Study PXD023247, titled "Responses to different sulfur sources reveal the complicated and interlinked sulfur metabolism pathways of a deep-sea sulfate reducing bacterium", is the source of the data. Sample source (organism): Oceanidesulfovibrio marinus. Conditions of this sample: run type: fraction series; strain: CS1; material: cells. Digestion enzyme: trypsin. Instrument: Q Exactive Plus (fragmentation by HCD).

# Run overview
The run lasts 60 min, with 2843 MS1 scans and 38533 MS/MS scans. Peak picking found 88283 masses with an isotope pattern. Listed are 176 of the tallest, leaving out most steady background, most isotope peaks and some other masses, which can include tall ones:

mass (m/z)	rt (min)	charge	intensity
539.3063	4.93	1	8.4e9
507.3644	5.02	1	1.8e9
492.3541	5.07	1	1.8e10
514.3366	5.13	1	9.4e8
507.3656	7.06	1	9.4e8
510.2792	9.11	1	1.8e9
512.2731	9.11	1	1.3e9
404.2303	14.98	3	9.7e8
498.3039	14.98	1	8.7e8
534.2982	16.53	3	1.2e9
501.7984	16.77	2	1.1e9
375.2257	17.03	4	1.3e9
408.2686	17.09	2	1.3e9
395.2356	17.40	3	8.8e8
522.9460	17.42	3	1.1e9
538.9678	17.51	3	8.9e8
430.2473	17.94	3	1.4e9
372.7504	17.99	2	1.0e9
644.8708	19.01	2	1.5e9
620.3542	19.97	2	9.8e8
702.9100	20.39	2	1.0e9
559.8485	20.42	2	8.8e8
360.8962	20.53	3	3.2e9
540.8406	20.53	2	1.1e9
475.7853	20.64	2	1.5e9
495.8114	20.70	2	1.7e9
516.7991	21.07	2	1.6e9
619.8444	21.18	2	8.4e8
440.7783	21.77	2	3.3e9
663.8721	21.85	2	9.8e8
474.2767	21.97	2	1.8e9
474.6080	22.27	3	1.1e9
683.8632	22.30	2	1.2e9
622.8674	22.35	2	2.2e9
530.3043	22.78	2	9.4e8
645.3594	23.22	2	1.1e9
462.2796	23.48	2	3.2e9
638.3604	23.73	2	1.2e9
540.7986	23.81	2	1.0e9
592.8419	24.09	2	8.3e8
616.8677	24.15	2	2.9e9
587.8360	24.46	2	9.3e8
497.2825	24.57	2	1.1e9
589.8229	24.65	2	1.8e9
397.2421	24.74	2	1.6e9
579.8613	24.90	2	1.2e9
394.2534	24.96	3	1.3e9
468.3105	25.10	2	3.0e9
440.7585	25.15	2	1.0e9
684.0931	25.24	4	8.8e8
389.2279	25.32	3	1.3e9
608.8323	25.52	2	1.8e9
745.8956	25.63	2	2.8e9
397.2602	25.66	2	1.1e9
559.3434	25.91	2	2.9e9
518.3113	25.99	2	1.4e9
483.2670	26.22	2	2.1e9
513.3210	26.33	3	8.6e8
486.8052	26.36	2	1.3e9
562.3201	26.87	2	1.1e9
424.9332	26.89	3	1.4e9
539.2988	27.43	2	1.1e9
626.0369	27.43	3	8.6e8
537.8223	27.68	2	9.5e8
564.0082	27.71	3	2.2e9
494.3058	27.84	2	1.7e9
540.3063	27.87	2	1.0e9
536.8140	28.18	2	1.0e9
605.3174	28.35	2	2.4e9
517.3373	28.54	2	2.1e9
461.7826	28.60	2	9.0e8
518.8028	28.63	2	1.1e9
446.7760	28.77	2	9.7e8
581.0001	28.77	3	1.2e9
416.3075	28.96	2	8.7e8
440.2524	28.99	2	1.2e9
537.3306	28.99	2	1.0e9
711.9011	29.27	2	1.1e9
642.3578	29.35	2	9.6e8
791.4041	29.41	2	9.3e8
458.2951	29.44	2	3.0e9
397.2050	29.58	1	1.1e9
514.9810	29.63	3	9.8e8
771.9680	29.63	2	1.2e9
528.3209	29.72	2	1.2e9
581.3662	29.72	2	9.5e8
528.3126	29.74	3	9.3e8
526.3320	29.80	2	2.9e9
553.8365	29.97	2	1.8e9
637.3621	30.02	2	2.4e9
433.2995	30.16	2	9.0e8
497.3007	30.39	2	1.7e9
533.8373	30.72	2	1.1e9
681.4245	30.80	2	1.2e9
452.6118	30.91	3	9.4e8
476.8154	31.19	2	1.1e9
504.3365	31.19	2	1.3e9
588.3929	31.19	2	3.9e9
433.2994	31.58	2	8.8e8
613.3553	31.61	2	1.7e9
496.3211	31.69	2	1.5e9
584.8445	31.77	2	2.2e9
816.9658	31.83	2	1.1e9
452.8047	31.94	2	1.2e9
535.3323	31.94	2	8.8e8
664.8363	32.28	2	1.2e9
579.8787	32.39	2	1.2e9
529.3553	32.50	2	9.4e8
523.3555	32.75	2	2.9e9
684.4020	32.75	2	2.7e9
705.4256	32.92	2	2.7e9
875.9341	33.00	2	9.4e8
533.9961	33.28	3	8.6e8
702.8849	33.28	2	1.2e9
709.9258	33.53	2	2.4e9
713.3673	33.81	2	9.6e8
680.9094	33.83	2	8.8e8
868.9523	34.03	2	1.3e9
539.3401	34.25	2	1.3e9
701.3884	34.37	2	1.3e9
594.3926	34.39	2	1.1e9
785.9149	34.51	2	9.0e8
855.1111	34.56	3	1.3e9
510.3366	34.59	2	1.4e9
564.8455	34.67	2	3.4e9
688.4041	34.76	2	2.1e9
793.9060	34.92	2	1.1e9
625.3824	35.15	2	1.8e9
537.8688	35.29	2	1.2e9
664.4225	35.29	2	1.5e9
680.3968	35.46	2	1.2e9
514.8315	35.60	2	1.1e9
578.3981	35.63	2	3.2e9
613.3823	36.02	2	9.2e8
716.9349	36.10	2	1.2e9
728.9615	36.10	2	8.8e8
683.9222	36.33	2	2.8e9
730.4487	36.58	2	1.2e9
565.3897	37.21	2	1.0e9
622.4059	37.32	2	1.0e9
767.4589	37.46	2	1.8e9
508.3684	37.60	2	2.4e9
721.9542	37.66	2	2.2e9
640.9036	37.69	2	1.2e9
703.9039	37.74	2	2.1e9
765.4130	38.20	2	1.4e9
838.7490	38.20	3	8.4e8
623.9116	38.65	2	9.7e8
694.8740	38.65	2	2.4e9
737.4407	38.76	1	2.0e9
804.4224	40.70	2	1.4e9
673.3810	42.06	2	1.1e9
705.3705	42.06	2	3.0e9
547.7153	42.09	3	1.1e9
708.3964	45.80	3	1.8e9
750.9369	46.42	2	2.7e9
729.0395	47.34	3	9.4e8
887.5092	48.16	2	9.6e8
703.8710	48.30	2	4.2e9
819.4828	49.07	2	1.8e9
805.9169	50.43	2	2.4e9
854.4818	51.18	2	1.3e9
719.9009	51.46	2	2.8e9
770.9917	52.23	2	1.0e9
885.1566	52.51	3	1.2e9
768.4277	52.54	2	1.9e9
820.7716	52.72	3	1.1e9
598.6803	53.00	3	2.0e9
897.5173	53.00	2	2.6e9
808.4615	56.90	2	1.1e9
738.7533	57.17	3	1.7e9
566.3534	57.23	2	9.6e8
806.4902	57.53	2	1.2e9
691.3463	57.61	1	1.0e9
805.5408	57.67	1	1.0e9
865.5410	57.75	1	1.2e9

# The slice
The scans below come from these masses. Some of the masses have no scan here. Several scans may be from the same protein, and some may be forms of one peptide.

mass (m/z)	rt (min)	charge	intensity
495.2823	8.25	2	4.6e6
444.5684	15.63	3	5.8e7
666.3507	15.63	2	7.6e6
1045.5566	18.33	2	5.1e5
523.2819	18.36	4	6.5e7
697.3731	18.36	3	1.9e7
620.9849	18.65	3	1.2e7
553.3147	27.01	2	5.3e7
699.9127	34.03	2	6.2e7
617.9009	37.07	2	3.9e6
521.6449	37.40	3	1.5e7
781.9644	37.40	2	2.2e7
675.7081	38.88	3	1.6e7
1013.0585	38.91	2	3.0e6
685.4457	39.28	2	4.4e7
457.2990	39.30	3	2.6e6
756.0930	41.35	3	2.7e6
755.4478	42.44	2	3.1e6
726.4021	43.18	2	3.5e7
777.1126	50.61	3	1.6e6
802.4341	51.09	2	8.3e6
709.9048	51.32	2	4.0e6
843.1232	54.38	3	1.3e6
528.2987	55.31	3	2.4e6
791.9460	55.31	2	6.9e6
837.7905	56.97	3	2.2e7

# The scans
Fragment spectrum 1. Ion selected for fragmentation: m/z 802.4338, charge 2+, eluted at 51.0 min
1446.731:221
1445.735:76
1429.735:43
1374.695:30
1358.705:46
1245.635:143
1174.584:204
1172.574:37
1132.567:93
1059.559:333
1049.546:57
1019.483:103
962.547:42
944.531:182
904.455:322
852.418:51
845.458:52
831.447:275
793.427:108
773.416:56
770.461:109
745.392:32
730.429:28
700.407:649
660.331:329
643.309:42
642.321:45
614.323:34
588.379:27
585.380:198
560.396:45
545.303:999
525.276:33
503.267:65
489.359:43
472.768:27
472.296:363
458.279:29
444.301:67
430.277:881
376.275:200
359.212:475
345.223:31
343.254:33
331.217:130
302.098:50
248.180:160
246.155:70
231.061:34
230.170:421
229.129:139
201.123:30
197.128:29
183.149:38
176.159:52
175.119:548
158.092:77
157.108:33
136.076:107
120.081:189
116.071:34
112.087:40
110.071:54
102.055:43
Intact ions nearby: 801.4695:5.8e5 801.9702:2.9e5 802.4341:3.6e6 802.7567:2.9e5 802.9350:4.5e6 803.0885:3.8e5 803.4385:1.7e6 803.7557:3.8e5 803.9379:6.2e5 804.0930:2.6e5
Peak annotations: 175.119 y1+ | 246.155 y2+ | 430.277 y4+ | 545.303 y5+ | 660.331 y6+ | 773.416 y7+ | 904.455 y8+ | 1019.483 y9+ | 1132.567 y10+ | 359.212 b1+ | 472.296 b2+ | 585.380 b3+ | 700.407 b4+ | 831.447 b5+ | 944.531 b6+ | 1059.559 b7+ | 1174.584 b8+ | 1358.705 b10+ | 1429.735 b11+ | 157.108 y1-H2O+ | 158.092 y1-NH3+ | 229.129 y2-NH3+ | 642.321 y6-H2O+ | 643.309 y6-NH3+ | 614.323 y11-H2O++ | 331.217 a1+ | 444.301 a2+ | 793.427 p-H2O++ | 231.061 internal-N[+0.9840]D | 302.098 internal-N[+0.9840]DA | 102.055 imm(E) | 112.087 imm(R-NH3) | 230.170 intact tag
Possible peptides:
* [+229.1629]-ELLDMLN[+0.9840]DAIAR, probability 99%

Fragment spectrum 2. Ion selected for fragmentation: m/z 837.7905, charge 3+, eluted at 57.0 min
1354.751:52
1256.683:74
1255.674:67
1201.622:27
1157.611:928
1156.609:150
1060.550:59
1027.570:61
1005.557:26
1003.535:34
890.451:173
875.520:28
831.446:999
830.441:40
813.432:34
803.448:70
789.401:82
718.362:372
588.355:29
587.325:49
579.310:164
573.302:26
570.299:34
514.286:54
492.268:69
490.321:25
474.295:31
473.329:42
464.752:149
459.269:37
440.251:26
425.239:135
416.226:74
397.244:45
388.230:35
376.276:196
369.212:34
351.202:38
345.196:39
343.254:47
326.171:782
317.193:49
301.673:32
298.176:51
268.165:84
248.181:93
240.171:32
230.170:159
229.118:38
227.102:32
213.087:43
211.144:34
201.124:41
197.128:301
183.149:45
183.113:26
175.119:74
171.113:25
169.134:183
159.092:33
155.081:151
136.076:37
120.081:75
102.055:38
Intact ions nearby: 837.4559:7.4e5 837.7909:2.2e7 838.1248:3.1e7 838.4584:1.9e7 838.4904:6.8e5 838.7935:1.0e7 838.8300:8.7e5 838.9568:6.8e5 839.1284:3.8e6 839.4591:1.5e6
Peak annotations: 175.119 y1+ | 317.193 y3+ | 388.230 y4+ | 459.269 y5+ | 587.325 y6+ | 789.401 y8+ | 890.451 y9+ | 1003.535 y10+ | 1060.550 y11+ | 1157.611 y12+ | 579.310 y12++ | 1256.683 y13+ | 345.196 b1+ | 492.268 b2+ | 718.362 b4+ | 831.446 b5+ | 1027.570 b7+ | 1156.609 b8+ | 1255.674 b9+ | 1354.751 b10+ | 570.299 y6-NH3+ | 813.432 b5-H2O+ | 803.448 a5+ | 155.081 internal-PG | 169.134 internal-PV-CO | 171.113 internal-GI | 183.149 internal-IP-CO | 197.128 internal-PV | 201.124 internal-VE-CO | 211.144 internal-IP | 227.102 internal-PE | 229.118 internal-VE | 268.165 internal-PGI | 326.171 internal-PVE | 369.212 internal-PGIT | 425.239 internal-PVEV | 440.251 internal-PGITA | 102.055 imm(E) | 120.081 imm(F) | 230.170 intact tag
Possible peptides:
* [+229.1629]-DFPEIPVEVVPGITAMQAAAAR, probability 98%

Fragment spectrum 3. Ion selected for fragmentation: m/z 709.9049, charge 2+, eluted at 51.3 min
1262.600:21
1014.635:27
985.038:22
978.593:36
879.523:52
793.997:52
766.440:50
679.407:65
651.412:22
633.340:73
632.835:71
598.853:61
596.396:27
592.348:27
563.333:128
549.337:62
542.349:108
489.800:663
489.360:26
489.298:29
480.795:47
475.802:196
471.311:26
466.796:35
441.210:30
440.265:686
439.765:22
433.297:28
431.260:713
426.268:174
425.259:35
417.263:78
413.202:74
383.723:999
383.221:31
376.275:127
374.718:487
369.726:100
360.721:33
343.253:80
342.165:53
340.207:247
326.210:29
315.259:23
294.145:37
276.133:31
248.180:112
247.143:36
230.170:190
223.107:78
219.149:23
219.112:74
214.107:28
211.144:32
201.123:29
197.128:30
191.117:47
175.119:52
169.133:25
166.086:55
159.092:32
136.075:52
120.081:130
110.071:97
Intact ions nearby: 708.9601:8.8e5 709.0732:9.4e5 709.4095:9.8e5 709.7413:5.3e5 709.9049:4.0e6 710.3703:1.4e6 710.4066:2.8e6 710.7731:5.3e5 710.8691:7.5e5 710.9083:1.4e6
Peak annotations: 166.086 y1+ | 223.107 y2+ | 294.145 y3+ | 441.210 y4+ | 343.253 b1+ | 471.311 b3+ | 542.349 b4+ | 679.407 b5+ | 766.440 b6+ | 383.723 b6++ | 879.523 b7+ | 440.265 b7++ | 978.593 b8+ | 489.800 b8++ | 563.333 b9++ | 598.853 b10++ | 276.133 y3-H2O+ | 374.718 b6-H2O++ | 431.260 b7-H2O++ | 480.795 b8-H2O++ | 315.259 a1+ | 651.412 a5+ | 191.117 internal-FA-CO | 201.123 internal-SL | 219.112 internal-FA | 219.149 internal-VF-CO | 247.143 internal-VF | 110.071 imm(H) | 120.081 imm(F) | 230.170 intact tag
Possible peptides:
* [+229.1629]-IGAAHSLVFAGF, probability 99%

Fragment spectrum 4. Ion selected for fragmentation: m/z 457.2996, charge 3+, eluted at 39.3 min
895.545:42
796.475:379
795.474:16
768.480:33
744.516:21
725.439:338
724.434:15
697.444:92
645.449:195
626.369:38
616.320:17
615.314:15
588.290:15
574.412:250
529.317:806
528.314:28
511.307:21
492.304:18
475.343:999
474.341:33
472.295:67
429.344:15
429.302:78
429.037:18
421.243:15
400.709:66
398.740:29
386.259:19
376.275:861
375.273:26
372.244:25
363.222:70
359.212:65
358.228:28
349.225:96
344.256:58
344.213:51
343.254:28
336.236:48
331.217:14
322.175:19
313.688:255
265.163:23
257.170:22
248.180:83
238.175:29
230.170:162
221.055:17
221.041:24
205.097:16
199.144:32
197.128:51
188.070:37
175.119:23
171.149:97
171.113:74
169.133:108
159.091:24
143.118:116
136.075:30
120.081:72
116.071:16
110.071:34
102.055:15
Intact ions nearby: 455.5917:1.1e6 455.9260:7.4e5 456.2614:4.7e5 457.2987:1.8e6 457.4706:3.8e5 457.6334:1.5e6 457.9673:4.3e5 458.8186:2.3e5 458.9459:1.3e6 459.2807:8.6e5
Peak annotations: 376.275 y1+ | 475.343 y2+ | 238.175 y2++ | 574.412 y3+ | 645.449 y4+ | 744.516 y5+ | 359.212 b1+ | 472.295 b2+ | 529.317 b3+ | 626.369 b4+ | 725.439 b5+ | 796.475 b6+ | 895.545 b7+ | 511.307 b3-H2O+ | 331.217 a1+ | 697.444 a5+ | 768.480 a6+ | 143.118 internal-LG-CO | 169.133 internal-PV-CO | 171.113 internal-LG | 171.149 internal-VV-CO | 197.128 internal-PV | 199.144 internal-VV | 102.055 imm(E) | 230.170 intact tag
Possible peptides:
* [+229.1629]-ELGPVAVVK[+229.1629], probability 99%

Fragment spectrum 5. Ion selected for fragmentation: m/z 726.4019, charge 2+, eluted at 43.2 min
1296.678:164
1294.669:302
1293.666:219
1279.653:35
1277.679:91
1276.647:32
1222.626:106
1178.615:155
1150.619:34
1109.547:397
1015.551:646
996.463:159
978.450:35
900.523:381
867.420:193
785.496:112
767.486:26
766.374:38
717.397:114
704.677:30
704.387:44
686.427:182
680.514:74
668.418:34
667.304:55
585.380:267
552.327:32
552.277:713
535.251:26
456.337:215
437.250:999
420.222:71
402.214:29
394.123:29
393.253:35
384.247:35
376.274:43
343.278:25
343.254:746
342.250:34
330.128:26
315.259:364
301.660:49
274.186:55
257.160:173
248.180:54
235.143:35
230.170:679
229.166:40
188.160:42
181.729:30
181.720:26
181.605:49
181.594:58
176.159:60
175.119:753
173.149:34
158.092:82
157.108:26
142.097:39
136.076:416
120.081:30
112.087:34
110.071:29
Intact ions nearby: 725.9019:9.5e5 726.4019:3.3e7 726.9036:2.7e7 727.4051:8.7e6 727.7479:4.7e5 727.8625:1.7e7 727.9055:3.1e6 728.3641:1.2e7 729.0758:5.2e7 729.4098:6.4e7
Peak annotations: 175.119 y1+ | 274.186 y2+ | 437.250 y3+ | 552.277 y4+ | 667.304 y5+ | 766.374 y6+ | 867.420 y7+ | 996.463 y8+ | 1109.547 y9+ | 343.254 b1+ | 456.337 b2+ | 585.380 b3+ | 686.427 b4+ | 785.496 b5+ | 900.523 b6+ | 1015.551 b7+ | 1178.615 b8+ | 1277.679 b9+ | 157.108 y1-H2O+ | 158.092 y1-NH3+ | 257.160 y2-NH3+ | 420.222 y3-NH3+ | 535.251 y4-NH3+ | 978.450 y8-H2O+ | 668.418 b4-H2O+ | 767.486 b5-H2O+ | 315.259 a1+ | 1150.619 a8+ | 717.397 p-H2O++ | 330.128 internal-VDD | 394.123 internal-DDY | 112.087 imm(R-NH3) | 136.076 imm(Y) | 230.170 intact tag
Possible peptides:
* [+229.1629]-IIETVDDYVR, probability 99%

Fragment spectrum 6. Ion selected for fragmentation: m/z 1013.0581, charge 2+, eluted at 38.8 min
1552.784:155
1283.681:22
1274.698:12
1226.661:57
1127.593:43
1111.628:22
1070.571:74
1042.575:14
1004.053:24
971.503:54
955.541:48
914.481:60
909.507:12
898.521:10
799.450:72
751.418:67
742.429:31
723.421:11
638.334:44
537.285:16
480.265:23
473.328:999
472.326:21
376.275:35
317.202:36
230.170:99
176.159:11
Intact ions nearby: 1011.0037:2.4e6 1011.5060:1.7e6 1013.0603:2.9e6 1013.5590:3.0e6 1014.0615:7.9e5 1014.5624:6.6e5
Peak annotations: 376.275 y1+ | 473.328 y2+ | 742.429 y5+ | 799.450 y6+ | 898.521 y7+ | 955.541 y8+ | 1111.628 y10+ | 1274.698 y11+ | 317.202 b1+ | 480.265 b2+ | 537.285 b3+ | 638.334 b4+ | 751.418 b5+ | 914.481 b6+ | 971.503 b7+ | 1070.571 b8+ | 1127.593 b9+ | 1226.661 b10+ | 1283.681 b11+ | 1552.784 b14+ | 723.421 a5+ | 1042.575 a8+ | 1004.053 p-H2O++ | 230.170 intact tag
Possible peptides:
* [+229.1629]-SYGTLYGVGVGPGDPK[+229.1629], probability 99%

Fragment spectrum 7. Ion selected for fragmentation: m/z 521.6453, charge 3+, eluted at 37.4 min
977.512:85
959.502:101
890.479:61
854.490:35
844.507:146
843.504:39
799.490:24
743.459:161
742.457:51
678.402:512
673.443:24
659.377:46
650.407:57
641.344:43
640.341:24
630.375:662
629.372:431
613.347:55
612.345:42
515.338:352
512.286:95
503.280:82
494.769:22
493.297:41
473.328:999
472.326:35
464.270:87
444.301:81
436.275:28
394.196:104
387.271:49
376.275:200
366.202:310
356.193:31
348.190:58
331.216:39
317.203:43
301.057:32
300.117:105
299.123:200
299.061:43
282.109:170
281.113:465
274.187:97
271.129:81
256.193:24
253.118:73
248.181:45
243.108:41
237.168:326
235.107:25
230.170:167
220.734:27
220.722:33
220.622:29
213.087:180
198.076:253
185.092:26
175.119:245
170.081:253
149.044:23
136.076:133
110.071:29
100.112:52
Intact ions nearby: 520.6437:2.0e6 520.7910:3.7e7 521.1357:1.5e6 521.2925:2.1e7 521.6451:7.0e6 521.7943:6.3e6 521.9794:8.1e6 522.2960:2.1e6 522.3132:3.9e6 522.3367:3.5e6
Peak annotations: 376.275 y1+ | 473.328 y2+ | 237.168 y2++ | 673.443 y4+ | 331.216 b1+ | 444.301 b2+ | 515.338 b3+ | 678.402 b4+ | 890.479 b6+ | 977.512 b7+ | 959.502 b7-H2O+ | 650.407 a4+ | 282.109 internal-PDS-H2O | 300.117 internal-PDS | 348.190 internal-IAY | 136.076 imm(Y) | 230.170 intact tag
Possible peptides:
* [+229.1629]-TIAYPDSLPK[+229.1629], probability 99%

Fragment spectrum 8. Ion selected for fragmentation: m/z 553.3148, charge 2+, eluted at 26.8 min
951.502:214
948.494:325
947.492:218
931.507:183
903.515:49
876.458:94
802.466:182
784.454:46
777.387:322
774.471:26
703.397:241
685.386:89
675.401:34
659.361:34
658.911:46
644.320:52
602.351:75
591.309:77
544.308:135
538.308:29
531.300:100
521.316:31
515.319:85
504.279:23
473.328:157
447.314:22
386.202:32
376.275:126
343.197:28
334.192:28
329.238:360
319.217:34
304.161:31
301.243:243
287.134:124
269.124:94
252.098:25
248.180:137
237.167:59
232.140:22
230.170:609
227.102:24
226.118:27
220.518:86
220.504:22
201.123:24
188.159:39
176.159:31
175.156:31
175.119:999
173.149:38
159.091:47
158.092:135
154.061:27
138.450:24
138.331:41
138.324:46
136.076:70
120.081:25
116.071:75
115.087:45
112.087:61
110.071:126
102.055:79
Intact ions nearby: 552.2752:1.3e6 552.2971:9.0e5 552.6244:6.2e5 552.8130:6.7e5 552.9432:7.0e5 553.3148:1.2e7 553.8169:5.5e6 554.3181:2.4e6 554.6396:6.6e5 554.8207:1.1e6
Peak annotations: 175.119 y1+ | 304.161 y2+ | 504.279 y4+ | 591.309 y5+ | 777.387 y6+ | 329.238 b1+ | 515.319 b2+ | 602.351 b3+ | 703.397 b4+ | 802.466 b5+ | 931.507 b6+ | 158.092 y1-NH3+ | 287.134 y2-NH3+ | 386.202 y3-NH3+ | 685.386 b4-H2O+ | 784.454 b5-H2O+ | 301.243 a1+ | 675.401 a4+ | 774.471 a5+ | 903.515 a6+ | 544.308 p-H2O++ | 201.123 internal-TV | 102.055 imm(E) | 112.087 imm(R-NH3) | 159.091 imm(W) | 230.170 intact tag
Possible peptides:
* [+229.1629]-VWSTVER, probability 99%

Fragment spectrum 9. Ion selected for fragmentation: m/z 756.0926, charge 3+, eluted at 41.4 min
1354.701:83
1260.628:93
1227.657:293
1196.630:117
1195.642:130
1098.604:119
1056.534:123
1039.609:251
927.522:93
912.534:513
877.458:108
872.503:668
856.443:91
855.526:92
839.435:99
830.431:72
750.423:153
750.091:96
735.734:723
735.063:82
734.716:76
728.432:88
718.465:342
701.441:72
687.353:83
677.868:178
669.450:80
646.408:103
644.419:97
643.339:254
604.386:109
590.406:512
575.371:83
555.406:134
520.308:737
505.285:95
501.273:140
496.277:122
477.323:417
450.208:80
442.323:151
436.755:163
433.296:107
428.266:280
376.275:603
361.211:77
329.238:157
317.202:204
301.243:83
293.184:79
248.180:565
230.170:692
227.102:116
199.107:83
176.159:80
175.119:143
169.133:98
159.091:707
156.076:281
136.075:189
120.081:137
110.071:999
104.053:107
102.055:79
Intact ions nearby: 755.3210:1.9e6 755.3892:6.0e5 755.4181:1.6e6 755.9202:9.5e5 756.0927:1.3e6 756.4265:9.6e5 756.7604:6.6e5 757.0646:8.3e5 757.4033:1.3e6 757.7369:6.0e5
Peak annotations: 376.275 y1+ | 477.323 y2+ | 590.406 y3+ | 718.465 y4+ | 855.526 y5+ | 428.266 y5++ | 1039.609 y7+ | 520.308 y7++ | 677.868 y9++ | 329.238 b1+ | 442.323 b2+ | 555.406 b3+ | 669.450 b4+ | 912.534 b6+ | 1098.604 b7+ | 1227.657 b8+ | 701.441 y4-NH3+ | 301.243 a1+ | 750.091 p-H2O+++ | 199.107 internal-EP-CO | 227.102 internal-EP | 450.208 internal-PSHQ | 102.055 imm(E) | 110.071 imm(H) | 159.091 imm(W) | 230.170 intact tag | 750.423 p-H2O+++ iso1
Possible peptides:
* [+229.1629]-VLLNQDWEPSHQLTK[+229.1629], probability 99%

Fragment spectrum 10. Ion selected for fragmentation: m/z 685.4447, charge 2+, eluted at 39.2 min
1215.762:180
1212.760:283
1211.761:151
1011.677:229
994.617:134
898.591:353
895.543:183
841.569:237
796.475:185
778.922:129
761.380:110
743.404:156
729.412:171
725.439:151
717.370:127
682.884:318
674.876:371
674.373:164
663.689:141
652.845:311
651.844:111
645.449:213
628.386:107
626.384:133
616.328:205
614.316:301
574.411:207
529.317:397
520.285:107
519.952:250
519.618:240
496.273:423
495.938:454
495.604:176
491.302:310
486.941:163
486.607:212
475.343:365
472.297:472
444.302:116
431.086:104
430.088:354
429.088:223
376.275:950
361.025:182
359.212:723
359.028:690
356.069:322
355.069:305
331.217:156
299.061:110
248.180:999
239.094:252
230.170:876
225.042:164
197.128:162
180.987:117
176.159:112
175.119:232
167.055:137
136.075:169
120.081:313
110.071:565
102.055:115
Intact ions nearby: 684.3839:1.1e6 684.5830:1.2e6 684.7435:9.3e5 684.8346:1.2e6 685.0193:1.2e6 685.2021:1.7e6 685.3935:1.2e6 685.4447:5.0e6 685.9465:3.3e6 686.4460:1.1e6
Same neutral mass as scan 4, at another charge and at about the same time. Recurring here: that scan's b3+, b5+, b6+, b7+, y1+, y2+, y3+ and y4+.
Peak annotations: 376.275 y1+ | 475.343 y2+ | 574.411 y3+ | 645.449 y4+ | 841.569 y6+ | 898.591 y7+ | 1011.677 y8+ | 359.212 b1+ | 472.297 b2+ | 529.317 b3+ | 725.439 b5+ | 796.475 b6+ | 895.543 b7+ | 994.617 b8+ | 331.217 a1+ | 444.302 a2+ | 102.055 imm(E) | 230.170 intact tag
Possible peptides:
* [+229.1629]-ELGPVAVVK[+229.1629], probability 99%

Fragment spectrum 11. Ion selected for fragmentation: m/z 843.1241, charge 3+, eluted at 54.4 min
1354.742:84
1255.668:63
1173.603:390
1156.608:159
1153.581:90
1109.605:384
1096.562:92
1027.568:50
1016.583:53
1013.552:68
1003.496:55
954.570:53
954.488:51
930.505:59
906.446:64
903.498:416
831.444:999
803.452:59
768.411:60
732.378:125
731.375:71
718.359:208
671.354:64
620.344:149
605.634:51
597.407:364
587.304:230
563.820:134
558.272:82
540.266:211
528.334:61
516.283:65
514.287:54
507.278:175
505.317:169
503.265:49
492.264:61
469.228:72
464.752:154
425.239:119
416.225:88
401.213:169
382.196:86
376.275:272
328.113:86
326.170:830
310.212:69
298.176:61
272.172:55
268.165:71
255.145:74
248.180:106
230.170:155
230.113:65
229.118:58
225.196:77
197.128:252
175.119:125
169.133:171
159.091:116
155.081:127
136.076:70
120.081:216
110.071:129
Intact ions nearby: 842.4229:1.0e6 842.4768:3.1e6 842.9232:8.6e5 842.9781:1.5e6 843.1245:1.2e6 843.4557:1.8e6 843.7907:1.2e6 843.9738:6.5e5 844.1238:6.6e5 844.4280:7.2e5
Compared with scan 2, the neutral mass is about 16.00 Da heavier. Recurring here: scan 2's b2+, b4+, b5+, b7+, b8+, b9+, b10+ and y1+. Shifted by that mass, divided by the ion's charge: that scan's y9+ to 906.446, y12+ to 1173.603, y12++ to 587.304.
Peak annotations: 175.119 y1+ | 906.446 y9+ | 1173.603 y12+ | 587.304 y12++ | 492.264 b2+ | 718.359 b4+ | 831.444 b5+ | 1027.568 b7+ | 1156.608 b8+ | 1255.668 b9+ | 1354.742 b10+ | 1109.605 y12-CH4SO+ | 803.452 a5+ | 268.165 internal-PGI | 310.212 internal-IPV | 326.170 internal-PVE | 425.239 internal-PVEV | 120.081 imm(F) | 230.170 intact tag
Possible peptides:
* [+229.1629]-DFPEIPVEVVPGITAM[+15.9949]QAAAAR, probability 90%

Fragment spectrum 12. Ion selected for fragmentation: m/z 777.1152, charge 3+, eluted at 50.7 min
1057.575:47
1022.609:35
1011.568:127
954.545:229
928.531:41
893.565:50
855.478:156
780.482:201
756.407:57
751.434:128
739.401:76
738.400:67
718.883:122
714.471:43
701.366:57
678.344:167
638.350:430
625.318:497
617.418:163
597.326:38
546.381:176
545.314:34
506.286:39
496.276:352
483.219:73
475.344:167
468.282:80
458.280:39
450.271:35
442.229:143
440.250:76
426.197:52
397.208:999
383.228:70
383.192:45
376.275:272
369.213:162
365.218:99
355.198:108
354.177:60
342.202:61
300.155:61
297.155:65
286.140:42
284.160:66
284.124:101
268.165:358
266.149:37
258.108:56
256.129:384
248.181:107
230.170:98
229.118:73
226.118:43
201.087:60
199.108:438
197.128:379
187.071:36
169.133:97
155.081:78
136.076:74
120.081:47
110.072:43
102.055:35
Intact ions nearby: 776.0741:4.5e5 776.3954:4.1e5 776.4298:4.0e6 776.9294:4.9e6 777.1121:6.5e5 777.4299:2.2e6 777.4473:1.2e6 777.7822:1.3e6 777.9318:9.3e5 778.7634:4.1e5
Peak annotations: 376.275 y1+ | 475.344 y2+ | 546.381 y3+ | 617.418 y4+ | 780.482 y5+ | 893.565 y6+ | 1022.609 y7+ | 458.280 b2+ | 545.314 b3+ | 756.407 b6+ | 855.478 b7+ | 954.545 b8+ | 1011.568 b9+ | 738.400 b6-H2O+ | 226.118 internal-GPA | 297.155 internal-PAQ | 354.177 internal-GPAQ | 426.197 internal-PAQE | 442.229 internal-AQEI | 102.055 imm(E) | 136.076 imm(Y) | 230.170 intact tag
Possible peptides:
* [+229.1629]-IDSPGGVVGPAQEIYAAVK[+229.1629], probability 99%

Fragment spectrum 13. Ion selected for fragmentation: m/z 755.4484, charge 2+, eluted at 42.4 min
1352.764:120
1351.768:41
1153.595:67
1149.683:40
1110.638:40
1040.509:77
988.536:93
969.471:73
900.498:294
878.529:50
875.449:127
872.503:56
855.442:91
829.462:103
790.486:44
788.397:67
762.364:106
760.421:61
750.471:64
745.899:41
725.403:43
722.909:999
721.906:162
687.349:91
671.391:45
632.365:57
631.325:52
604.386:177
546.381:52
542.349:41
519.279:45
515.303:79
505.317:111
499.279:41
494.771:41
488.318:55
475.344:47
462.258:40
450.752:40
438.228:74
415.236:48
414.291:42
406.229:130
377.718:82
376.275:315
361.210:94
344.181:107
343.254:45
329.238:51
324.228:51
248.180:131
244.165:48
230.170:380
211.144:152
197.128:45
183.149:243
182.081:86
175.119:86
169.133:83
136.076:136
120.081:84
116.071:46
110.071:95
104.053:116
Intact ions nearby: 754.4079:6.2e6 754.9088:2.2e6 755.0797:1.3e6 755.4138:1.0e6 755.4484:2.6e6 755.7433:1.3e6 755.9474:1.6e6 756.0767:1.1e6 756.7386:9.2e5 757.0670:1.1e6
Peak annotations: 376.275 y1+ | 475.344 y2+ | 546.381 y3+ | 750.471 y5+ | 878.529 y6+ | 1149.683 y9+ | 361.210 b1+ | 462.258 b2+ | 519.279 b3+ | 632.365 b4+ | 760.421 b5+ | 104.053 imm(M) | 120.081 imm(F) | 230.170 intact tag
Possible peptides:
* [+229.1629]-MTGIQGFAVK[+229.1629], probability 99%

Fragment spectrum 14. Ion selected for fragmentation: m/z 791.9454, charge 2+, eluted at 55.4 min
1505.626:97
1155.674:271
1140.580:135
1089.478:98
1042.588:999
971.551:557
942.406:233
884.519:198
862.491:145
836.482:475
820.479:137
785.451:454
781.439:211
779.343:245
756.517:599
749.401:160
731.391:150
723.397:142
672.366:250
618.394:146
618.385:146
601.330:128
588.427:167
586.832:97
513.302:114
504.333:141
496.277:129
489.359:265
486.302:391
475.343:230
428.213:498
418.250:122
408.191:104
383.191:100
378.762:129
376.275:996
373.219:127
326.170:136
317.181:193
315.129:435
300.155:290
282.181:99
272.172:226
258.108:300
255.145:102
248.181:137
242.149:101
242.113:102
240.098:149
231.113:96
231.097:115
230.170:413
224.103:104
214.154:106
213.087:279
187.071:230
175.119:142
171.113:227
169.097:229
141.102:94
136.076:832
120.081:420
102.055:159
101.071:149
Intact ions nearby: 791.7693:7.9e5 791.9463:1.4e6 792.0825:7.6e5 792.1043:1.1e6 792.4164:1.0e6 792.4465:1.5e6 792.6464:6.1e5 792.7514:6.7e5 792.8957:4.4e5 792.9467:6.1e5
Peak annotations: 175.119 y1+ | 272.172 y2+ | 373.219 y3+ | 486.302 y4+ | 601.330 y5+ | 672.366 y6+ | 785.451 y7+ | 884.519 y8+ | 971.551 y9+ | 1042.588 y10+ | 1155.674 y11+ | 171.113 b2+ | 300.155 b3+ | 428.213 b4+ | 255.145 y2-NH3+ | 315.129 internal-GEQ | 101.071 imm(Q) | 102.055 imm(E)
Possible peptides:
* LGEQIASVLADLTPR, probability 99%

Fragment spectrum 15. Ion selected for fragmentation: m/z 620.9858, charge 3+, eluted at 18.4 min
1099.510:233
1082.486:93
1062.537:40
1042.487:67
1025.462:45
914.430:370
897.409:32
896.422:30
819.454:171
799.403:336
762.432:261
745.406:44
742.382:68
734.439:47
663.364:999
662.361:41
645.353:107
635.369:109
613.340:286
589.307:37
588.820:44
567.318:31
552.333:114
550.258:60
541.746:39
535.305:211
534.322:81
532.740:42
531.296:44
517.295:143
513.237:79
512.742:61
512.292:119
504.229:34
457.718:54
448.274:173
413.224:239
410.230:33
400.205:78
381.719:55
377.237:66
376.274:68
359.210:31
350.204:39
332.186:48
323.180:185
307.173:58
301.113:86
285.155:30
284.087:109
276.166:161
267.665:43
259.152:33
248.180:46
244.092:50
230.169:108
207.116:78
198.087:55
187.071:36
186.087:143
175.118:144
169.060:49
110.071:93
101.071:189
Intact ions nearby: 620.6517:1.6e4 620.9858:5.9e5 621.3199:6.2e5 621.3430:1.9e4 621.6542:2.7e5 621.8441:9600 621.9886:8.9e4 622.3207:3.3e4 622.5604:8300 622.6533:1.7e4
Peak annotations: 175.118 y1+ | 276.166 y2+ | 413.224 y3+ | 207.116 y3++ | 512.292 y4+ | 613.340 y5+ | 307.173 y5++ | 742.382 y6+ | 799.403 y7+ | 400.205 y7++ | 914.430 y8+ | 457.718 y8++ | 1042.487 y9+ | 1099.510 y10+ | 550.258 y10++ | 377.237 b1+ | 448.274 b2+ | 535.305 b3+ | 663.364 b4+ | 762.432 b5+ | 819.454 b6+ | 1062.537 b8+ | 896.422 y8-H2O+ | 897.409 y8-NH3+ | 1025.462 y9-NH3+ | 512.742 y9-H2O++ | 513.237 y9-NH3++ | 1082.486 y10-NH3+ | 541.746 y10-NH3++ | 517.295 b3-H2O+ | 645.353 b4-H2O+ | 745.406 b5-NH3+ | 635.369 a4+ | 734.439 a5+ | 169.060 internal-GE-H2O | 186.087 internal-GQ | 187.071 internal-GE | 244.092 internal-QD | 285.155 internal-QVG | 301.113 internal-GQD | 101.071 imm(Q) | 110.071 imm(H) | 230.169 intact tag
Possible peptides:
* [+229.1629]-FASQVGQDGETVHTR, probability 99%

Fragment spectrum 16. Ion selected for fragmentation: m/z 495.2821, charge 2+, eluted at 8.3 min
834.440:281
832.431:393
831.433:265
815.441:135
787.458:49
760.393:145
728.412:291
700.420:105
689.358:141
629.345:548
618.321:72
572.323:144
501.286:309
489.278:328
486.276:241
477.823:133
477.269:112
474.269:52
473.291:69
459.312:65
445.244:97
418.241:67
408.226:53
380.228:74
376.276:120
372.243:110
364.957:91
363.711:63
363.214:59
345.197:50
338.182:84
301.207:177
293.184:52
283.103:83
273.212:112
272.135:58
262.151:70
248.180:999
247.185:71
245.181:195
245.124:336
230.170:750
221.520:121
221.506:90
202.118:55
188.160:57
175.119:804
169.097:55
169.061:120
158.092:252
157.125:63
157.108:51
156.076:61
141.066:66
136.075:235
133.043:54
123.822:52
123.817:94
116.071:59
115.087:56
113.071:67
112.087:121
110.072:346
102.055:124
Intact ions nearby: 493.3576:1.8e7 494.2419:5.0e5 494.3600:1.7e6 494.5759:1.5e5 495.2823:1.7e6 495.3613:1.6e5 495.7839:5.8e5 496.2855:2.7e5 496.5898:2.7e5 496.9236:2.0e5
Peak annotations: 175.119 y1+ | 262.151 y2+ | 418.241 y4+ | 489.278 y5+ | 618.321 y6+ | 689.358 y7+ | 301.207 b1+ | 372.243 b2+ | 501.286 b3+ | 572.323 b4+ | 629.345 b5+ | 728.412 b6+ | 815.441 b7+ | 157.108 y1-H2O+ | 158.092 y1-NH3+ | 245.124 y2-NH3+ | 273.212 a1+ | 473.291 a3+ | 700.420 a6+ | 486.276 p-H2O++ | 102.055 imm(E) | 112.087 imm(R-NH3) | 230.170 intact tag
Possible peptides:
* [+229.1629]-AAEAGVSR, probability 99%

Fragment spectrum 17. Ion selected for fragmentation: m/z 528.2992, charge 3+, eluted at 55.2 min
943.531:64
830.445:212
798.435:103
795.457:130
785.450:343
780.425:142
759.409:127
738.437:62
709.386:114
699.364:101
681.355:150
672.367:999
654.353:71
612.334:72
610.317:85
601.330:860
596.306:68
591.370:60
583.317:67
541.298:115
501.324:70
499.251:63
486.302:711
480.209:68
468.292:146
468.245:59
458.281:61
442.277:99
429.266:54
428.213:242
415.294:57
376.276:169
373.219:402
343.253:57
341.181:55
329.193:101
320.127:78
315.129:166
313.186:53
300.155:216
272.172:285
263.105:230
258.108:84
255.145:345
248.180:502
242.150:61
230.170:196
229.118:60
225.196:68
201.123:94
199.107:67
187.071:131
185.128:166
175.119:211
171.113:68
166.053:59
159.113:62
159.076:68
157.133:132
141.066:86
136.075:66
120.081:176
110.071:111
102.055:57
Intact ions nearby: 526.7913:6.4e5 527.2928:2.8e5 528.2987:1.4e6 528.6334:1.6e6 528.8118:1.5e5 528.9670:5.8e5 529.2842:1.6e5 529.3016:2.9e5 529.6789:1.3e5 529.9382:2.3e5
Same neutral mass as scan 14, in a different charge state and at about the same time. Shared peaks include scan 14's b4+, y1+, y2+, y3+, y4+, y5+, y6+ and y7+.
Peak annotations: 175.119 y1+ | 272.172 y2+ | 373.219 y3+ | 486.302 y4+ | 601.330 y5+ | 672.367 y6+ | 785.450 y7+ | 171.113 b2+ | 300.155 b3+ | 428.213 b4+ | 541.298 b5+ | 612.334 b6+ | 699.364 b7+ | 798.435 b8+ | 255.145 y2-NH3+ | 468.292 y4-H2O+ | 583.317 y5-H2O+ | 654.353 y6-H2O+ | 681.355 b7-H2O+ | 780.425 b8-H2O+ | 141.066 internal-AS-H2O | 157.133 internal-IA-CO | 159.076 internal-AS | 185.128 internal-IA | 187.071 internal-GE | 199.107 internal-TP | 201.123 internal-DL-CO | 229.118 internal-DL | 242.150 internal-QI | 258.108 internal-EQ | 313.186 internal-QIA | 315.129 internal-GEQ | 102.055 imm(E)
Possible peptides:
* LGEQIASVLADLTPR, probability 99%

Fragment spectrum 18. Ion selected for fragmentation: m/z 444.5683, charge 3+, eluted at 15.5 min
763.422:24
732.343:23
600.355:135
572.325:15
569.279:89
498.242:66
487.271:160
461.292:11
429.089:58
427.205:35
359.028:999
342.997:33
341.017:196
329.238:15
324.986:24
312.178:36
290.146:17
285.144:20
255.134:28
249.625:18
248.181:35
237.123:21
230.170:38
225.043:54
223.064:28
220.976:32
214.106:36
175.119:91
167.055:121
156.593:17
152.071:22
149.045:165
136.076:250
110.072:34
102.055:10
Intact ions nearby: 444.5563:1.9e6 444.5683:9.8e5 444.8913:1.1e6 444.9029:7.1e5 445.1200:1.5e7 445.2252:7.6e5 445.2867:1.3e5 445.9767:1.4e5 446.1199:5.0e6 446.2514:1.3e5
Peak annotations: 175.119 y1+ | 290.146 y2+ | 427.205 y3+ | 214.106 y3++ | 498.242 y4+ | 249.625 y4++ | 569.279 y5+ | 285.144 y5++ | 732.343 y6+ | 487.271 b3+ | 600.355 b4+ | 763.422 b5+ | 110.072 imm(H) | 136.076 imm(Y) | 230.170 intact tag
Possible peptides:
* [+229.1629]-AADLYAAHDR, probability 99%

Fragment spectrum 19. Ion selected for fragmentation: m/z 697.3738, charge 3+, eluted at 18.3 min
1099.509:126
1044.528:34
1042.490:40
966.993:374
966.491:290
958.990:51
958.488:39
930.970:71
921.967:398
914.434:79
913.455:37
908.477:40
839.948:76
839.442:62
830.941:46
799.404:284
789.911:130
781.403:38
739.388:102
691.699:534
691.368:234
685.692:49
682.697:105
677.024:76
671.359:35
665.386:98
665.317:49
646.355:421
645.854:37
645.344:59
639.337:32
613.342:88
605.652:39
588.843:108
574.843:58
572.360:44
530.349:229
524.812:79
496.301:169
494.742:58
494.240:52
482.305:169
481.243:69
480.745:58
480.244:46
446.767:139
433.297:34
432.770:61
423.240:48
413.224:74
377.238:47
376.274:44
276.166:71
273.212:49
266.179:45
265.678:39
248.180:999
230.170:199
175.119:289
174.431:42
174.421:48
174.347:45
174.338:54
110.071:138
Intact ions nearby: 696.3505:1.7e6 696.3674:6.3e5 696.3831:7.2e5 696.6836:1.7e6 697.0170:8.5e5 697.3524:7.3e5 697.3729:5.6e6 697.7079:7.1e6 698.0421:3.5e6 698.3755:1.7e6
Peak annotations: 175.119 y1+ | 276.166 y2+ | 413.224 y3+ | 613.342 y5+ | 799.404 y7+ | 914.434 y8+ | 1042.490 y9+ | 1099.509 y10+ | 645.344 b10++ | 273.212 a1+ | 110.071 imm(H) | 230.170 intact tag
Possible peptides:
* [+229.1629]-ARFASQVGQDGETVHTR selected as M+2, probability 90%

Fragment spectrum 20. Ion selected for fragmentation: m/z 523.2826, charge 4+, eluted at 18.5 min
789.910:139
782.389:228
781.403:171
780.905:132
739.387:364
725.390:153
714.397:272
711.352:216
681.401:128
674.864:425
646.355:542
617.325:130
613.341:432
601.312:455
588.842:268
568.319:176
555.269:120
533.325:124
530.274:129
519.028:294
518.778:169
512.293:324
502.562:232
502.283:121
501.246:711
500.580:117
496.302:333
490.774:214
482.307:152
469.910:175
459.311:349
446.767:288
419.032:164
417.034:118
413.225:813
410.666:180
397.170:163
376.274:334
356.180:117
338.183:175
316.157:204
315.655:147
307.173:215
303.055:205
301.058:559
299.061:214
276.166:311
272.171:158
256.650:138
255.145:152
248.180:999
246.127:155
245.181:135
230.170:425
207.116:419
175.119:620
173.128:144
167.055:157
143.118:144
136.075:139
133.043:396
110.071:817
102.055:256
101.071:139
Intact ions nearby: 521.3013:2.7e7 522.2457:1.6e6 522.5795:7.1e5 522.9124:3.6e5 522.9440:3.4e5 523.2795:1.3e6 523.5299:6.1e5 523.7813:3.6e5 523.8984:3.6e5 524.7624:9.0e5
Peak annotations: -
Possible peptides: none found

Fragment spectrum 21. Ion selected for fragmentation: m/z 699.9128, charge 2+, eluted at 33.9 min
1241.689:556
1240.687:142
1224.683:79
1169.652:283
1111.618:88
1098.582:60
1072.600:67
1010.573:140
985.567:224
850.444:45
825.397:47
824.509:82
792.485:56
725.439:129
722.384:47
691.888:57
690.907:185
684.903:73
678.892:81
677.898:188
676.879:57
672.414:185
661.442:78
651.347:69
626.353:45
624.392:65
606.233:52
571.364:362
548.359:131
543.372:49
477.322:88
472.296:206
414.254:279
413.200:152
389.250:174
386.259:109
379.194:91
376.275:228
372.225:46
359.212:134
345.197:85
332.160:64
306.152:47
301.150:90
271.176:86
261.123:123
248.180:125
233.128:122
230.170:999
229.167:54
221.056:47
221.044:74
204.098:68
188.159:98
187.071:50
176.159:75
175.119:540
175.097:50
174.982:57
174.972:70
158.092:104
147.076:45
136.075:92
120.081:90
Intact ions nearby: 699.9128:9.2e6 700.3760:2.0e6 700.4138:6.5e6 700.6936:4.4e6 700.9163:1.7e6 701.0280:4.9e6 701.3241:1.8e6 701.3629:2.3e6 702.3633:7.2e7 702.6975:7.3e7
Peak annotations: 175.119 y1+ | 389.250 y3+ | 985.567 y9+ | 1072.600 y10+ | 414.254 b2+ | 624.392 b4+ | 725.439 b5+ | 824.509 b6+ | 1010.573 b8+ | 1111.618 b9+ | 158.092 y1-NH3+ | 271.176 y2-NH3+ | 372.225 y3-NH3+ | 386.259 a2+ | 690.907 p-H2O++ | 230.170 intact tag
Possible peptides:
* [+229.1629]-PSPITVGETLR, probability 99%

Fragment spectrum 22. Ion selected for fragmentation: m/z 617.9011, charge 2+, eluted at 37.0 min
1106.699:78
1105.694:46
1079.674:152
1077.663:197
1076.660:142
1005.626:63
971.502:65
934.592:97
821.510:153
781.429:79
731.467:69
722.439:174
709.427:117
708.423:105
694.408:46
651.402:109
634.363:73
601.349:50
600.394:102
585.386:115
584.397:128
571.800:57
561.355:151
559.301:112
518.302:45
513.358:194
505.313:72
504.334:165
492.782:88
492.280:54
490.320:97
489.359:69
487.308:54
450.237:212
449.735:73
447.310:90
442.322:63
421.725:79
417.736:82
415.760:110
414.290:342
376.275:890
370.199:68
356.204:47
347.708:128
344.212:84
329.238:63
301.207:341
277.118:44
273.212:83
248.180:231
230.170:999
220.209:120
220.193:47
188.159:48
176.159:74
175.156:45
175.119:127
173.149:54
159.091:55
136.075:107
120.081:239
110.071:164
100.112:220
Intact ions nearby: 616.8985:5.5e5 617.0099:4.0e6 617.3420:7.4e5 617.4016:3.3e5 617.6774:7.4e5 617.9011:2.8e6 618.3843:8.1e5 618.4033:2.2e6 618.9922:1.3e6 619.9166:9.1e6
Peak annotations: 376.275 y1+ | 504.334 y2+ | 651.402 y3+ | 722.439 y4+ | 821.510 y5+ | 934.592 y6+ | 301.207 b1+ | 414.290 b2+ | 513.358 b3+ | 584.397 b4+ | 731.467 b5+ | 487.308 y2-NH3+ | 273.212 a1+ | 120.081 imm(F) | 230.170 intact tag
Possible peptides:
* [+229.1629]-AIVAFQK[+229.1629], probability 99%

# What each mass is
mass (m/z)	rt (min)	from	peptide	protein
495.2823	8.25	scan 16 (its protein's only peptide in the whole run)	[+229.1629]-AAEAGVSR	TatD family deoxyribonuclease (A0ABX6NLF5) (rests on one peptide)
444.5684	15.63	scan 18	[+229.1629]-AADLYAAHDR	Response regulator (A0A6P1ZK40)
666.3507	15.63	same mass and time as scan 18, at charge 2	[+229.1629]-AADLYAAHDR	Response regulator (A0A6P1ZK40)
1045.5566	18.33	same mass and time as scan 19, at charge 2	[+229.1629]-ARFASQVGQDGETVHTR selected as M+2	cobI
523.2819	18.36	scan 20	unassigned	-
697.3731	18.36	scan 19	[+229.1629]-ARFASQVGQDGETVHTR selected as M+2	cobI
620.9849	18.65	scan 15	[+229.1629]-FASQVGQDGETVHTR	cobI
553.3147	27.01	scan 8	[+229.1629]-VWSTVER	acs
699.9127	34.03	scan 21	[+229.1629]-PSPITVGETLR	Bacterioferritin (A0A6P1ZNE3)
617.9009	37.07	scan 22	[+229.1629]-AIVAFQK[+229.1629]	Response regulator (A0A6P1ZK40)
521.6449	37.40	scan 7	[+229.1629]-TIAYPDSLPK[+229.1629]	acs
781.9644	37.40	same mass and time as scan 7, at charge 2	[+229.1629]-TIAYPDSLPK[+229.1629]	acs
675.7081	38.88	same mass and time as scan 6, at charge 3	[+229.1629]-SYGTLYGVGVGPGDPK[+229.1629]	cobI
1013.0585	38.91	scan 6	[+229.1629]-SYGTLYGVGVGPGDPK[+229.1629]	cobI
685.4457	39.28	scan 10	[+229.1629]-ELGPVAVVK[+229.1629]	acs
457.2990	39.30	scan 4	[+229.1629]-ELGPVAVVK[+229.1629]	acs
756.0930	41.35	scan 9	[+229.1629]-VLLNQDWEPSHQLTK[+229.1629]	acs
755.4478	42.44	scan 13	[+229.1629]-MTGIQGFAVK[+229.1629]	Bacterioferritin (A0A6P1ZNE3)
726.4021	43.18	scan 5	[+229.1629]-IIETVDDYVR	sigA
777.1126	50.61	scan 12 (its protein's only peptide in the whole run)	[+229.1629]-IDSPGGVVGPAQEIYAAVK[+229.1629]	sppA (rests on one peptide)
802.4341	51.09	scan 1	[+229.1629]-ELLDMLN[+0.9840]DAIAR	Bacterioferritin (A0A6P1ZNE3)
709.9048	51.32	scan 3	[+229.1629]-IGAAHSLVFAGF	acs
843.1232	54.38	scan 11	[+229.1629]-DFPEIPVEVVPGITAM[+15.9949]QAAAAR	cobI
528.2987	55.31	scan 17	LGEQIASVLADLTPR	sigA
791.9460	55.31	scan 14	LGEQIASVLADLTPR	sigA
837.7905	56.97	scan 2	[+229.1629]-DFPEIPVEVVPGITAMQAAAAR	cobI

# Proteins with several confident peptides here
- Scans 1, 13 and 21: 3 peptides of Bacterioferritin (DQK91_04480, A0A6P1ZNE3). These scans cover residues 10-21, 36-45 and 77-87 of its 142 residues.
- Scans 2, 6, 11, 15 and 19: 4 peptides of Precorrin-2 C(20)-methyltransferase (cobI, A0ABX6NEV3). These scans cover residues 2-17, 119-140 and 199-215 of its 236 residues.
- Scans 3, 4, 7, 8, 9 and 10: 5 peptides of Acetate--CoA ligase (acs, A0ABX6NGL9). These scans cover residues 180-191, 367-373, 587-601 and 610-628 of its 656 residues.
- Scans 5, 14 and 17: 2 peptides of RNA polymerase sigma factor SigA (sigA, A0A6P1ZME2). These scans cover residues 246-255 and 516-530 of its 589 residues.
- Scans 18 and 22: 2 peptides of Response regulator (DQK91_04695, A0A6P1ZK40). These scans cover residues 197-203 and 238-247 of its 375 residues.